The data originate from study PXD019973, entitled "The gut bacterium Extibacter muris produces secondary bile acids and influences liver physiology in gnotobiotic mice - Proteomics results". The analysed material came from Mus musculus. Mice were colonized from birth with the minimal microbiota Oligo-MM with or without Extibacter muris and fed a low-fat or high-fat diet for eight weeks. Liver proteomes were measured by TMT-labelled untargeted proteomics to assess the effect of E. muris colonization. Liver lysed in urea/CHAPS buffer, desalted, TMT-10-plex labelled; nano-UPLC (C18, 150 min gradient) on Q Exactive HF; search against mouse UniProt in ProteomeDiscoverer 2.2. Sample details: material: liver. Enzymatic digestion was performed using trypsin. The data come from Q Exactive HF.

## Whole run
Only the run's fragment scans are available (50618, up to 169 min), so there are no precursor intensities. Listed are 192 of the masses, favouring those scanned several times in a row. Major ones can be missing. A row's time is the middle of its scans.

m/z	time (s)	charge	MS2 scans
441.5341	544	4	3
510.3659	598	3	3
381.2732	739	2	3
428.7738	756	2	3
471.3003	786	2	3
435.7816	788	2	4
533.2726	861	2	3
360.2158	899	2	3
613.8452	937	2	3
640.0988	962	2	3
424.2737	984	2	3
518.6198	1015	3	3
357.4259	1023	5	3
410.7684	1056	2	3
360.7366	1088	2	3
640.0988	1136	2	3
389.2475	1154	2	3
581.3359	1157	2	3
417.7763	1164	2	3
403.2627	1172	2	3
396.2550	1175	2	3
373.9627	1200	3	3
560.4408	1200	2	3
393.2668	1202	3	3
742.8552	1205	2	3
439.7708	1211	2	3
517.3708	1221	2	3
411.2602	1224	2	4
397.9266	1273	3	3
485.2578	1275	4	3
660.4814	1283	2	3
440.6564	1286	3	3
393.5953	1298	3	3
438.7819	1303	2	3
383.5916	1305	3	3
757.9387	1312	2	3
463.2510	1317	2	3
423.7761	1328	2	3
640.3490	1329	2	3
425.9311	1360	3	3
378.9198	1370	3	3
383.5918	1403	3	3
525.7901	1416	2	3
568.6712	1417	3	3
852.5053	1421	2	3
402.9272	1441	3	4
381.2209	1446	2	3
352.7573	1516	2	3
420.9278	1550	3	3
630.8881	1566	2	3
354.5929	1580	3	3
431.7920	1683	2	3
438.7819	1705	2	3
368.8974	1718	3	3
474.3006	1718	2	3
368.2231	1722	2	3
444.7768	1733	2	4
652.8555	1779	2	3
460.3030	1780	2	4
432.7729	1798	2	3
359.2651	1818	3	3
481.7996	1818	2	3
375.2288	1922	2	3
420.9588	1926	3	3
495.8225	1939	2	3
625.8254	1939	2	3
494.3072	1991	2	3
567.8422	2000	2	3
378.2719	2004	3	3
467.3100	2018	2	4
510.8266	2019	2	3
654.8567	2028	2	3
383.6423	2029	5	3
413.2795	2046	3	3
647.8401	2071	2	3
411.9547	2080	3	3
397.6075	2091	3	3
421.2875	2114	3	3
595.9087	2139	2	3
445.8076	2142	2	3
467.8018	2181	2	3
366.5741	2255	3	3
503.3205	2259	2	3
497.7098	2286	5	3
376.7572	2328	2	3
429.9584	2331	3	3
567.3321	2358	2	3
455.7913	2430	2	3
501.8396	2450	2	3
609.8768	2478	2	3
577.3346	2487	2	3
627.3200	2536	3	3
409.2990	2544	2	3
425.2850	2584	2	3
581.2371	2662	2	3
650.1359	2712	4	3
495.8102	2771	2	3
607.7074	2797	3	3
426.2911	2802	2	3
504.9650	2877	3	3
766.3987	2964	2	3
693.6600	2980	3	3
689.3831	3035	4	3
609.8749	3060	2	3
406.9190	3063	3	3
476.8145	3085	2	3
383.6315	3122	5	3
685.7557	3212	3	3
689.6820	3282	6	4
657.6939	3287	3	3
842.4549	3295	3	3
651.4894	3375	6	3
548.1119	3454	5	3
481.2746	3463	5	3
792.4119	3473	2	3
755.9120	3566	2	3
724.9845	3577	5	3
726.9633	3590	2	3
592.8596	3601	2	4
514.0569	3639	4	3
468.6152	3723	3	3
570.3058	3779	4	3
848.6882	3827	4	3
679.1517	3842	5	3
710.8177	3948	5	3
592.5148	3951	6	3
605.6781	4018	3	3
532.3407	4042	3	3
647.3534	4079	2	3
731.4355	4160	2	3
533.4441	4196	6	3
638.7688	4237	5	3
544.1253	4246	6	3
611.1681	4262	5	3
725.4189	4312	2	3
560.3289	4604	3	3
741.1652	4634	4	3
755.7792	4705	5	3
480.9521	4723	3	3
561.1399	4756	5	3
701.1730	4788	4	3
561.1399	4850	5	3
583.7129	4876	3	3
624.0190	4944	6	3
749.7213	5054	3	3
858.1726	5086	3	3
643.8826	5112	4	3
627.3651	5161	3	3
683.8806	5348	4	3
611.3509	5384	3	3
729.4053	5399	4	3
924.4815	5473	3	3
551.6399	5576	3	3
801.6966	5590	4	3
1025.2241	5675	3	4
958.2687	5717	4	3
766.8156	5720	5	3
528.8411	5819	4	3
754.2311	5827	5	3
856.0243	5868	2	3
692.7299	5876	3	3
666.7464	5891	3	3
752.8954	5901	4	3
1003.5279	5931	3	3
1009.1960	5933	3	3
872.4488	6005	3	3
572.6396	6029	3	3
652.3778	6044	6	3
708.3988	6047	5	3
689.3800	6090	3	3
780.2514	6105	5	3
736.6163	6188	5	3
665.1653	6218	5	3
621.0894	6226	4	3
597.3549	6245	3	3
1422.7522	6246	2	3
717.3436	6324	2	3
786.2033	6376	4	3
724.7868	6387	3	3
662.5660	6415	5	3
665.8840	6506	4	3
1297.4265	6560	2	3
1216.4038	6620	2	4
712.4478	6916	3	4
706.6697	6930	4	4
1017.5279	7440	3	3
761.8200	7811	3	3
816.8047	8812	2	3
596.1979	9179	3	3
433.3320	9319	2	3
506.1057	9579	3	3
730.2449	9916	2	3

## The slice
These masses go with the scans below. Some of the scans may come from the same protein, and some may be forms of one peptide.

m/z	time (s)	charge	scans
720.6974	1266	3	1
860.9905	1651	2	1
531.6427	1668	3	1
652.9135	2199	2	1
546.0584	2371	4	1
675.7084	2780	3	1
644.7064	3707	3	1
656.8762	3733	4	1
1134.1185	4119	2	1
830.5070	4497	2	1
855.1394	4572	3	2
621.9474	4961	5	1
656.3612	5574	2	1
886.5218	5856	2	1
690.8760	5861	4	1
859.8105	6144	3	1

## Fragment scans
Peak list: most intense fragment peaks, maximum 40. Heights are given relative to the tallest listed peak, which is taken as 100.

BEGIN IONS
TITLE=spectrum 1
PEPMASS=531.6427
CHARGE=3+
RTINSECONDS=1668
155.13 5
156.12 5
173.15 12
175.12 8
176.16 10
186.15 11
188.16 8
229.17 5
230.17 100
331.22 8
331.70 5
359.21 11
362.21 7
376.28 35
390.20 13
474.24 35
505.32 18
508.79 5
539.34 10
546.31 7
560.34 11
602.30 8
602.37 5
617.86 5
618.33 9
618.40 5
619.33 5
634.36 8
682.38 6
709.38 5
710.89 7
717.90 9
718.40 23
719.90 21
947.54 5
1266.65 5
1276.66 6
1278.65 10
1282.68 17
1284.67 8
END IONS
Marked peaks: 376.28 is y1, 505.32 is y2, 634.36 is y3, 560.34 is y5²⁺, 617.86 is y6²⁺, 359.21 is b1, 474.24 is b2, 602.30 is b3, 331.22 is a1, 230.17 is whole tag
Leading candidate: [+229.1629]-EDQK[+229.1629]EEK[+229.1629] - very high
Source protein: Stress-70 protein, mitochondrial (Hspa9, P38647) (or a close relative)

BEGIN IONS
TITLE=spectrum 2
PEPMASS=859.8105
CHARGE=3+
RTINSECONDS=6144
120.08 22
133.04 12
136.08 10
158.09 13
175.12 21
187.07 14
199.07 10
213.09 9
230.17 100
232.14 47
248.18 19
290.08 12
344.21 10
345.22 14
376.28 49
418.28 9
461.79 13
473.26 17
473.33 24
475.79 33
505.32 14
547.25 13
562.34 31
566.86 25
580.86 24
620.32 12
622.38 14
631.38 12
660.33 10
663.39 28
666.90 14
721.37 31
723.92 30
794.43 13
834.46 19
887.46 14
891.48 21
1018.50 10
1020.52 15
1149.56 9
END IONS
Marked peaks: 175.12 is y1, 232.14 is y2, 547.25 is y5, 660.33 is y6, 887.46 is y8, 1018.50 is y9, 475.79 is b4²⁺, 580.86 is b6²⁺, 631.38 is b7²⁺, 666.90 is b8²⁺, 723.92 is b9²⁺, 158.09 is y1-NH3, 622.38 is b7-H2O²⁺, 120.08 is Imm-F, 230.17 is whole tag
Leading candidate: [+229.1629]-EK[+229.1629]FSPLTANLMNLLAEN[+0.9840]GR - very high
Source protein: ATP synthase peripheral stalk subunit OSCP, mitochondrial (Atp5po, Q9DB20)

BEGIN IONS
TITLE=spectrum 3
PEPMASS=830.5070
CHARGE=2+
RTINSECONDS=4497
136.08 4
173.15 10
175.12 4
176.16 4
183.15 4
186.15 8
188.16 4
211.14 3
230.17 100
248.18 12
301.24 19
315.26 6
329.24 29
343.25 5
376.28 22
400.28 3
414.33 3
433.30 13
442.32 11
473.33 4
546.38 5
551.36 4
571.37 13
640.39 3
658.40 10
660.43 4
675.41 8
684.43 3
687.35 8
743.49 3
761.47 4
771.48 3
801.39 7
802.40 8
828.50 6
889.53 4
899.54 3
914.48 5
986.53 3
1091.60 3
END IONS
Marked peaks: 376.28 is y1, 433.30 is y2, 546.38 is y3, 660.43 is y4, 761.47 is y5, 889.53 is y7, 329.24 is b1, 442.32 is b2, 571.37 is b3, 658.40 is b4, 771.48 is b5, 828.50 is b6, 899.54 is b7, 640.39 is b4-H2O, 301.24 is a1, 414.33 is a2, 743.49 is a5, 230.17 is whole tag
Leading candidate: [+229.1629]-VIESLGATNLGK[+229.1629] - very high
Source protein: Glycine N-acyltransferase-like protein Keg1 (Keg1, Q9DCY0)

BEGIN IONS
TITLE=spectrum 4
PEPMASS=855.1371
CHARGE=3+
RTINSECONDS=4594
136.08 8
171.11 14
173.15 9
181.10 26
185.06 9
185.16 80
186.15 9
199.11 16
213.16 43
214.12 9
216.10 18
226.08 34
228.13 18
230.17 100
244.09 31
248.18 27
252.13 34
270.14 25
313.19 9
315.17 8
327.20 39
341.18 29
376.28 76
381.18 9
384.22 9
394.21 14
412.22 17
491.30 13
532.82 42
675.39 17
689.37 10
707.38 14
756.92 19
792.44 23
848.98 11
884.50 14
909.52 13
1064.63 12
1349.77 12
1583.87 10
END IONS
Marked peaks: 376.28 is y1, 491.30 is y2, 707.38 is y4, 1064.63 is y5, 532.82 is y5²⁺, 1349.77 is y8, 675.39 is y8²⁺, 756.92 is y9²⁺, 1583.87 is y10, 792.44 is y10²⁺, 848.98 is y11²⁺, 884.50 is y12²⁺, 213.16 is b2, 327.20 is b3, 689.37 is y4-H2O, 185.16 is a2, 171.11 is internal-GL, 181.10 is internal-PT-H2O, 199.11 is internal-PT, 214.12 is internal-AAA, 216.10 is internal-NE-CO, 226.08 is internal-NE-H2O, 228.13 is internal-IN, 244.09 is internal-NE, 252.13 is internal-PTA-H2O, 270.14 is internal-PTA, 315.17 is internal-TAAA, 341.18 is internal-PTAA, 412.22 is internal-PTAAA, 136.08 is Imm-Y, 230.17 is whole tag
Leading candidate: VINEPTAAALAYGLDK[+229.1629]SEDK[+229.1629] - very high
Source protein: Stress-70 protein, mitochondrial (Hspa9, P38647)

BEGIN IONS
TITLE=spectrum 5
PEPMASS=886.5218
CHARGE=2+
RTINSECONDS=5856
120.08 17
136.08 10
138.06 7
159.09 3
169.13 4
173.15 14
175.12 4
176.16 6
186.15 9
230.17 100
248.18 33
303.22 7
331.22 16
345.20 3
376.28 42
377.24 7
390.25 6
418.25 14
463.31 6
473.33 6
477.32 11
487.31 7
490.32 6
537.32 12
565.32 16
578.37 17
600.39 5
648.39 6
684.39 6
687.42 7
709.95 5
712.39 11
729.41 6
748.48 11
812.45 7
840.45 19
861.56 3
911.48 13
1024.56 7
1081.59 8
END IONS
Marked peaks: 376.28 is y1, 477.32 is y2, 578.37 is y3, 748.48 is y5, 861.56 is y6, 331.22 is b1, 418.25 is b2, 565.32 is b3, 712.39 is b4, 840.45 is b5, 911.48 is b6, 1024.56 is b7, 1081.59 is b8, 303.22 is a1, 390.25 is a2, 537.32 is a3, 684.39 is a4, 812.45 is a5, 120.08 is Imm-F, 230.17 is whole tag
Leading candidate: [+229.1629]-TSFFQALGITTK[+229.1629] - very high
Source protein: Large ribosomal subunit protein uL10 (Rplp0, P14869)

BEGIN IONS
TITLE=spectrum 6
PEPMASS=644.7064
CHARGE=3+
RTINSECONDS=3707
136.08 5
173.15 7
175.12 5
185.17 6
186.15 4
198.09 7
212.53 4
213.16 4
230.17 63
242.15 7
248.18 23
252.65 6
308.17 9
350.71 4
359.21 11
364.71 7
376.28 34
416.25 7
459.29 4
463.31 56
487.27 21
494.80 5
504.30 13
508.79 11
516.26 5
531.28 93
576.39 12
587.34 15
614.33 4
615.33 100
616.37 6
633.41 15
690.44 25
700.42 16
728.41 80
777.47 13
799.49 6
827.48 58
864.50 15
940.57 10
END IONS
Marked peaks: 376.28 is y1, 463.31 is y2, 576.39 is y3, 633.41 is y4, 690.44 is y5, 777.47 is y6, 864.50 is y7, 359.21 is b1, 487.27 is b2, 615.33 is b3, 728.41 is b4, 827.48 is b5, 940.57 is b6, 587.34 is a3, 700.42 is a4, 799.49 is a5, 185.17 is internal-IV-CO, 213.16 is internal-IV, 242.15 is internal-QI, 230.17 is whole tag
Leading candidate: [+229.1629]-EQQIVIQSSGGLSK[+229.1629] - high
Source protein: Stress-70 protein, mitochondrial (Hspa9, P38647)

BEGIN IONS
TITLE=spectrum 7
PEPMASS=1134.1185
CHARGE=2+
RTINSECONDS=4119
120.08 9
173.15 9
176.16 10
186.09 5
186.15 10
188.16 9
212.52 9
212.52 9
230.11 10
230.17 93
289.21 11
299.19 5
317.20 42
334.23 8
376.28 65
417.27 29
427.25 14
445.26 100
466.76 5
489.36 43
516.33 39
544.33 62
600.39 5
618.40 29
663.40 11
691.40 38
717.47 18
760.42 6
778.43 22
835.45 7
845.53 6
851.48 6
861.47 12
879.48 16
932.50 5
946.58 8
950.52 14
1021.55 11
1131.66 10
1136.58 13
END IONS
Marked peaks: 376.28 is y1, 489.36 is y2, 618.40 is y3, 717.47 is y4, 845.53 is y5, 946.58 is y6, 1131.66 is y8, 317.20 is b1, 445.26 is b2, 544.33 is b3, 691.40 is b4, 778.43 is b5, 879.48 is b6, 950.52 is b7, 1021.55 is b8, 1136.58 is b9, 600.39 is y3-H2O, 427.25 is b2-H2O, 760.42 is b5-H2O, 861.47 is b6-H2O, 932.50 is b7-H2O, 289.21 is a1, 417.27 is a2, 516.33 is a3, 663.40 is a4, 851.48 is a6, 186.09 is internal-GQ, 230.11 is internal-QT, 120.08 is Imm-F, 230.17 is whole tag
Leading candidate: [+229.1629]-SQVFSTAADGQTQVEIK[+229.1629] - very high
Source protein: Stress-70 protein, mitochondrial (Hspa9, P38647)

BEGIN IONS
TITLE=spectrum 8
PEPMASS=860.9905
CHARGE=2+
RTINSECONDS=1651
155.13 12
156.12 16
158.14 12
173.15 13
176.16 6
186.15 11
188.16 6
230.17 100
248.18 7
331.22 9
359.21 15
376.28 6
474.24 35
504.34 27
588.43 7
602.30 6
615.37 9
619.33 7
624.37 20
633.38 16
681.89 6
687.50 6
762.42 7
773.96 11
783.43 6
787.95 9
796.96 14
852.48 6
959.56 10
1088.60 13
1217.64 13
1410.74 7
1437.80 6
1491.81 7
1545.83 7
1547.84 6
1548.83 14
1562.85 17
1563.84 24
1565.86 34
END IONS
Relative to scan 1, the neutral mass is about 128.06 Da heavier. The peaks in common include scan 1's b1, b2 and b3. Moved by the same mass, divided by the ion's charge: that scan's y1 to 504.34 (y2 here), y2 to 633.38 (y3 here), y3 to 762.42 (y4 here), y5²⁺ to 624.37 (y6²⁺ here), y6²⁺ to 681.89 (y7²⁺ here).
Marked peaks: 504.34 is y2, 633.38 is y3, 762.42 is y4, 624.37 is y6²⁺, 681.89 is y7²⁺, 359.21 is b1, 474.24 is b2, 602.30 is b3, 959.56 is b4, 1088.60 is b5, 1217.64 is b6, 787.95 is b7²⁺, 615.37 is y3-H2O, 331.22 is a1, 852.48 is precursor-NH3²⁺, 230.17 is whole tag
Leading candidate: [+229.1629]-EDQK[+229.1629]EEK[+229.1629]Q - very high
Source protein: Stress-70 protein, mitochondrial (Hspa9, P38647)

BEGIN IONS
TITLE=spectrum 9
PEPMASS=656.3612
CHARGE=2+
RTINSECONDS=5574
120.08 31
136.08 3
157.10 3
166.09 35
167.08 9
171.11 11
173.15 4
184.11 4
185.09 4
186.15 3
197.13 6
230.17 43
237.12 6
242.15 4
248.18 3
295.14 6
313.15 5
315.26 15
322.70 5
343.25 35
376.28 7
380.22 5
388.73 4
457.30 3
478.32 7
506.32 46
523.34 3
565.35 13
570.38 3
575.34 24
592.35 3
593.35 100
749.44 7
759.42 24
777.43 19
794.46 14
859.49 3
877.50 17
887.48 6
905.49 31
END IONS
Marked peaks: 166.09 is y1, 237.12 is y2, 343.25 is b1, 506.32 is b2, 593.35 is b3, 777.43 is b5, 905.49 is b6, 575.34 is b3-H2O, 759.42 is b5-H2O, 887.48 is b6-H2O, 315.26 is a1, 478.32 is a2, 565.35 is a3, 749.44 is a5, 877.50 is a6, 157.10 is internal-SP-CO, 167.08 is internal-SP-H2O, 171.11 is internal-IG, 185.09 is internal-SP, 242.15 is internal-QI, 295.14 is internal-PSQ-H2O, 313.15 is internal-PSQ, 120.08 is Imm-F, 136.08 is Imm-Y, 230.17 is whole tag
Leading candidate: [+229.1629]-LYSPSQIGAF - very high
Source protein: Stress-70 protein, mitochondrial (Hspa9, P38647)

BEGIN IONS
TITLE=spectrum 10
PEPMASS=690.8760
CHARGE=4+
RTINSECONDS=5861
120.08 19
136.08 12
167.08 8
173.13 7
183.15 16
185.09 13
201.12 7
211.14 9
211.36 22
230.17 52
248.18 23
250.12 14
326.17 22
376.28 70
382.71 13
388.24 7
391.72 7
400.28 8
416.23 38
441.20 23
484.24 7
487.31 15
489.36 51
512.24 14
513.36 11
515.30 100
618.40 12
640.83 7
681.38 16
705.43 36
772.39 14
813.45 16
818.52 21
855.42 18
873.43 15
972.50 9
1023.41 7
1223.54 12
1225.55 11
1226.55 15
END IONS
Marked peaks: 376.28 is y1, 489.36 is y2, 618.40 is y3, 705.43 is y4, 818.52 is y5, 416.23 is b2, 515.30 is b3, 772.39 is b5, 873.43 is b6, 972.50 is b7, 855.42 is b6-H2O, 388.24 is a2, 487.31 is a3, 167.08 is internal-SP-H2O, 173.13 is internal-TV-CO, 183.15 is internal-PL-CO, 185.09 is internal-SP, 201.12 is internal-TV, 211.14 is internal-PL, 326.17 is internal-EVP, 441.20 is internal-PLDD, 512.24 is internal-PLDDA, 230.17 is whole tag
Leading candidate: [+229.1629]-GEVPC[+57.0215]TVTTASPLDDAVLSELK[+229.1629] - high
Source protein: ATP synthase peripheral stalk subunit OSCP, mitochondrial (Atp5po, Q9DB20)

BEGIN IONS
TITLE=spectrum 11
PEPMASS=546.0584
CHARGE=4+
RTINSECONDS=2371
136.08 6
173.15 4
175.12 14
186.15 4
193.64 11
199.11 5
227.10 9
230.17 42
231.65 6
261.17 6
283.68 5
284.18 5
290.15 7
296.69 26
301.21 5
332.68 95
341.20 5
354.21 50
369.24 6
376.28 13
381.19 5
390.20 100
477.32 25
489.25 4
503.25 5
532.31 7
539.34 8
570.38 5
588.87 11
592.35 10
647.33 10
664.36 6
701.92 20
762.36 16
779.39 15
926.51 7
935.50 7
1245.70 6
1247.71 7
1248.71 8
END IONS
Marked peaks: 376.28 is y1, 477.32 is y2, 592.35 is y3, 539.34 is y5²⁺, 588.87 is y6²⁺, 701.92 is y8²⁺, 193.64 is b1²⁺, 664.36 is b3, 332.68 is b3²⁺, 779.39 is b4, 390.20 is b4²⁺, 503.25 is b6²⁺, 532.31 is b2-NH3, 647.33 is b3-NH3, 762.36 is b4-NH3, 381.19 is b4-H2O²⁺, 199.11 is internal-PE-CO, 227.10 is internal-PE, 926.51 is internal-PEVQK[+229.1629]D, 136.08 is Imm-Y, 230.17 is whole tag
Leading candidate: [+229.1629]-RYDDPEVQK[+229.1629]DTK[+229.1629] - very high
Source protein: Stress-70 protein, mitochondrial (Hspa9, P38647)

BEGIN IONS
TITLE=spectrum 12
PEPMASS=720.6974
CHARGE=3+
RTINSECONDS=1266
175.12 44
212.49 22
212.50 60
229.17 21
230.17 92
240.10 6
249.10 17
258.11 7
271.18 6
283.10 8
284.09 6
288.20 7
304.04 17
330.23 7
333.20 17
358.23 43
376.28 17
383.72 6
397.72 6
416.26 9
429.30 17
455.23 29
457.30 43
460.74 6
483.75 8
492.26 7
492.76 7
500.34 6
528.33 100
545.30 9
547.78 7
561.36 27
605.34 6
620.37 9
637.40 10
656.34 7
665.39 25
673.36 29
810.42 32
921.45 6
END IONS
Marked peaks: 175.12 is y1, 288.20 is y2, 416.26 is y3, 545.30 is y4, 673.36 is y5, 810.42 is y6, 358.23 is b1, 457.30 is b2, 528.33 is b3, 665.39 is b4, 333.20 is b4²⁺, 397.72 is b5²⁺, 455.23 is b6²⁺, 483.75 is b7²⁺, 547.78 is b8²⁺, 271.18 is y2-NH3, 656.34 is y5-NH3, 921.45 is y7-NH3, 460.74 is y7-H2O²⁺, 330.23 is a1, 429.30 is a2, 500.34 is a3, 637.40 is a4, 240.10 is internal-QE-H2O, 258.11 is internal-QE, 230.17 is whole tag
Leading candidate: [+229.1629]-QVAHEDGQQQHQEQLR - very high
Source protein: Golgi integral membrane protein 4 (Golim4, Q8BXA1)

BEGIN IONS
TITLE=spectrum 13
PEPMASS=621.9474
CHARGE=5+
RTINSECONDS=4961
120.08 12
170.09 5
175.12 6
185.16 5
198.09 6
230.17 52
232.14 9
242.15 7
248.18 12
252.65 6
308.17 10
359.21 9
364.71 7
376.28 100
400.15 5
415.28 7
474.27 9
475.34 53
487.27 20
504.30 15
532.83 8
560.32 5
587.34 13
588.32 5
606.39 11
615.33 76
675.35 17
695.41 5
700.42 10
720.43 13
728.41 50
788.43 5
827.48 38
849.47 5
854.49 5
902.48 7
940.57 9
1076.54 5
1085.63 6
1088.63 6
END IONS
Compared with scan 6, this peptide measures about 1173.60 Da heavier. The peaks in common include that scan's b1, b2, b3, b4, b5, b6 and y1.
Marked peaks: 376.28 is y1, 475.34 is y2, 606.39 is y3, 720.43 is y4, 849.47 is y5, 359.21 is b1, 487.27 is b2, 615.33 is b3, 728.41 is b4, 827.48 is b5, 940.57 is b6, 587.34 is a3, 700.42 is a4, 242.15 is internal-QI, 560.32 is internal-SK[+229.1629]D, 588.32 is internal-K[+229.1629]DD, 675.35 is internal-SK[+229.1629]DD, 230.17 is whole tag
Leading candidate: [+229.1629]-EQQIVIQSSGGLSK[+229.1629]DDIENMVK[+229.1629] - very high
Source protein: Stress-70 protein, mitochondrial (Hspa9, P38647)

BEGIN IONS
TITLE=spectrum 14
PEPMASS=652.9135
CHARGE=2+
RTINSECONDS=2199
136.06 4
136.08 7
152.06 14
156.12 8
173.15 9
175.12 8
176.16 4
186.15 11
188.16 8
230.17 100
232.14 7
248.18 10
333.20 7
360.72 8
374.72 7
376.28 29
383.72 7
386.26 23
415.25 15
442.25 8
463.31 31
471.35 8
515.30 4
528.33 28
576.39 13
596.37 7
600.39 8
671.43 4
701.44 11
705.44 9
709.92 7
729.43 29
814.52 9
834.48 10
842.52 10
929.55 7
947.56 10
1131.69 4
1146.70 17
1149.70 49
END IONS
Marked peaks: 376.28 is y1, 463.31 is y2, 576.39 is y3, 705.44 is y4, 834.48 is y5, 596.37 is y6²⁺, 471.35 is b2, 600.39 is b3, 729.43 is b4, 842.52 is b5, 929.55 is b6, 701.44 is a4, 814.52 is a5, 230.17 is whole tag
Leading candidate: LK[+229.1629]EEISK[+229.1629] - very high
Source protein: Stress-70 protein, mitochondrial (Hspa9, P38647)

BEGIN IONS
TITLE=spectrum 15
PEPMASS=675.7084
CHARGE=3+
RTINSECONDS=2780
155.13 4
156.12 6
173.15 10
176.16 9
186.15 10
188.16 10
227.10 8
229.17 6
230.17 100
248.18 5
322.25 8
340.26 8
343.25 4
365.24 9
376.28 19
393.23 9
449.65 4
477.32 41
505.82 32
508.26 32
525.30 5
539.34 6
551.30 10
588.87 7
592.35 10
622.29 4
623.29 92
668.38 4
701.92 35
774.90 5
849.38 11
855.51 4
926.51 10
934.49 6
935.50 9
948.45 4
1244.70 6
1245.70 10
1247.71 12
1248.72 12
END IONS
Compared with scan 11, the neutral mass is about 156.10 Da lighter. Shared peaks include that scan's y1, y2, y3, y5²⁺, y6²⁺ and y8²⁺. Moved by the same mass: scan 11's b3 to 508.26 (b2 here), b4 to 623.29 (b3 here).
Marked peaks: 376.28 is y1, 477.32 is y2, 592.35 is y3, 539.34 is y5²⁺, 588.87 is y6²⁺, 701.92 is y8²⁺, 393.23 is b1, 508.26 is b2, 623.29 is b3, 849.38 is b5, 948.45 is b6, 774.90 is b9²⁺, 365.24 is a1, 227.10 is internal-PE, 926.51 is internal-PEVQK[+229.1629]D, 230.17 is whole tag
Leading candidate: [+229.1629]-YDDPEVQK[+229.1629]DTK[+229.1629] - very high
Source protein: Stress-70 protein, mitochondrial (Hspa9, P38647)

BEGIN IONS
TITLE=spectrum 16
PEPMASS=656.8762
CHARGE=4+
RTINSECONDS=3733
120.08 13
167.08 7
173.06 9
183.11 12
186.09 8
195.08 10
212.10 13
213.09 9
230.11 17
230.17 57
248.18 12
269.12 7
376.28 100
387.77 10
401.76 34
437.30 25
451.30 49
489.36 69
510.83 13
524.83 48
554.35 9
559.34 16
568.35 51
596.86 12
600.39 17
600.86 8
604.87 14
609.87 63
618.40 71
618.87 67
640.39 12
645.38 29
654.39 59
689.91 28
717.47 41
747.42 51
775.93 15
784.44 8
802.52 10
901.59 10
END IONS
Against scan 7, this peptide measures about 357.25 Da heavier. Shared peaks include that scan's y1, y2, y3 and y4. Moved by the same mass: that scan's b2 to 802.52 (b3 here), b3 to 901.59 (b4 here).
Marked peaks: 376.28 is y1, 489.36 is y2, 618.40 is y3, 717.47 is y4, 802.52 is b3, 401.76 is b3²⁺, 901.59 is b4, 451.30 is b4²⁺, 524.83 is b5²⁺, 568.35 is b6²⁺, 618.87 is b7²⁺, 654.39 is b8²⁺, 689.91 is b9²⁺, 747.42 is b10²⁺, 775.93 is b11²⁺, 600.39 is y3-H2O, 559.34 is b6-H2O²⁺, 609.87 is b7-H2O²⁺, 645.38 is b8-H2O²⁺, 173.06 is internal-DG, 186.09 is internal-GQ, 212.10 is internal-QT-H2O, 230.11 is internal-QT, 120.08 is Imm-F, 230.17 is whole tag
Leading candidate: [+229.1629]-K[+229.1629]SQVFSTAADGQTQVEIK[+229.1629] - very high
Source protein: Stress-70 protein, mitochondrial (Hspa9, P38647)

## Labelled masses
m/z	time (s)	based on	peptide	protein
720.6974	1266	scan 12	[+229.1629]-QVAHEDGQQQHQEQLR	Golim4
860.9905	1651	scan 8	[+229.1629]-EDQK[+229.1629]EEK[+229.1629]Q	Hspa9
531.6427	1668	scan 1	[+229.1629]-EDQK[+229.1629]EEK[+229.1629]	Hspa9 (or a close relative)
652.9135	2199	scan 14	LK[+229.1629]EEISK[+229.1629]	Hspa9
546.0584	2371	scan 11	[+229.1629]-RYDDPEVQK[+229.1629]DTK[+229.1629]	Hspa9
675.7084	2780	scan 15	[+229.1629]-YDDPEVQK[+229.1629]DTK[+229.1629]	Hspa9
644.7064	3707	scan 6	[+229.1629]-EQQIVIQSSGGLSK[+229.1629]	Hspa9
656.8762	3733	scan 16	[+229.1629]-K[+229.1629]SQVFSTAADGQTQVEIK[+229.1629]	Hspa9
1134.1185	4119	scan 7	[+229.1629]-SQVFSTAADGQTQVEIK[+229.1629]	Hspa9
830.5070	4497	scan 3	[+229.1629]-VIESLGATNLGK[+229.1629]	Keg1
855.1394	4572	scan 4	VINEPTAAALAYGLDK[+229.1629]SEDK[+229.1629]	Hspa9
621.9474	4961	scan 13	[+229.1629]-EQQIVIQSSGGLSK[+229.1629]DDIENMVK[+229.1629]	Hspa9
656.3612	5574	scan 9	[+229.1629]-LYSPSQIGAF	Hspa9
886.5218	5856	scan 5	[+229.1629]-TSFFQALGITTK[+229.1629]	Rplp0
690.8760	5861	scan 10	[+229.1629]-GEVPC[+57.0215]TVTTASPLDDAVLSELK[+229.1629]	Atp5po
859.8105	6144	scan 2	[+229.1629]-EK[+229.1629]FSPLTANLMNLLAEN[+0.9840]GR	Atp5po

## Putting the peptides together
- Scans 1, 4, 6, 7, 8, 9, 11, 13, 14, 15 and 16: 11 peptides of Stress-70 protein, mitochondrial (Hspa9, P38647). These scans cover residues 127-138, 160-169, 219-238, 468-485, 542-563, 611-617 and 672-679 of its 679 residues. 1 of the peptides could also come from a close relative.
- Scans 2 and 10: 2 peptides of ATP synthase peripheral stalk subunit OSCP, mitochondrial (Atp5po, Q9DB20). These scans cover residues 99-117 and 137-158 of its 213 residues.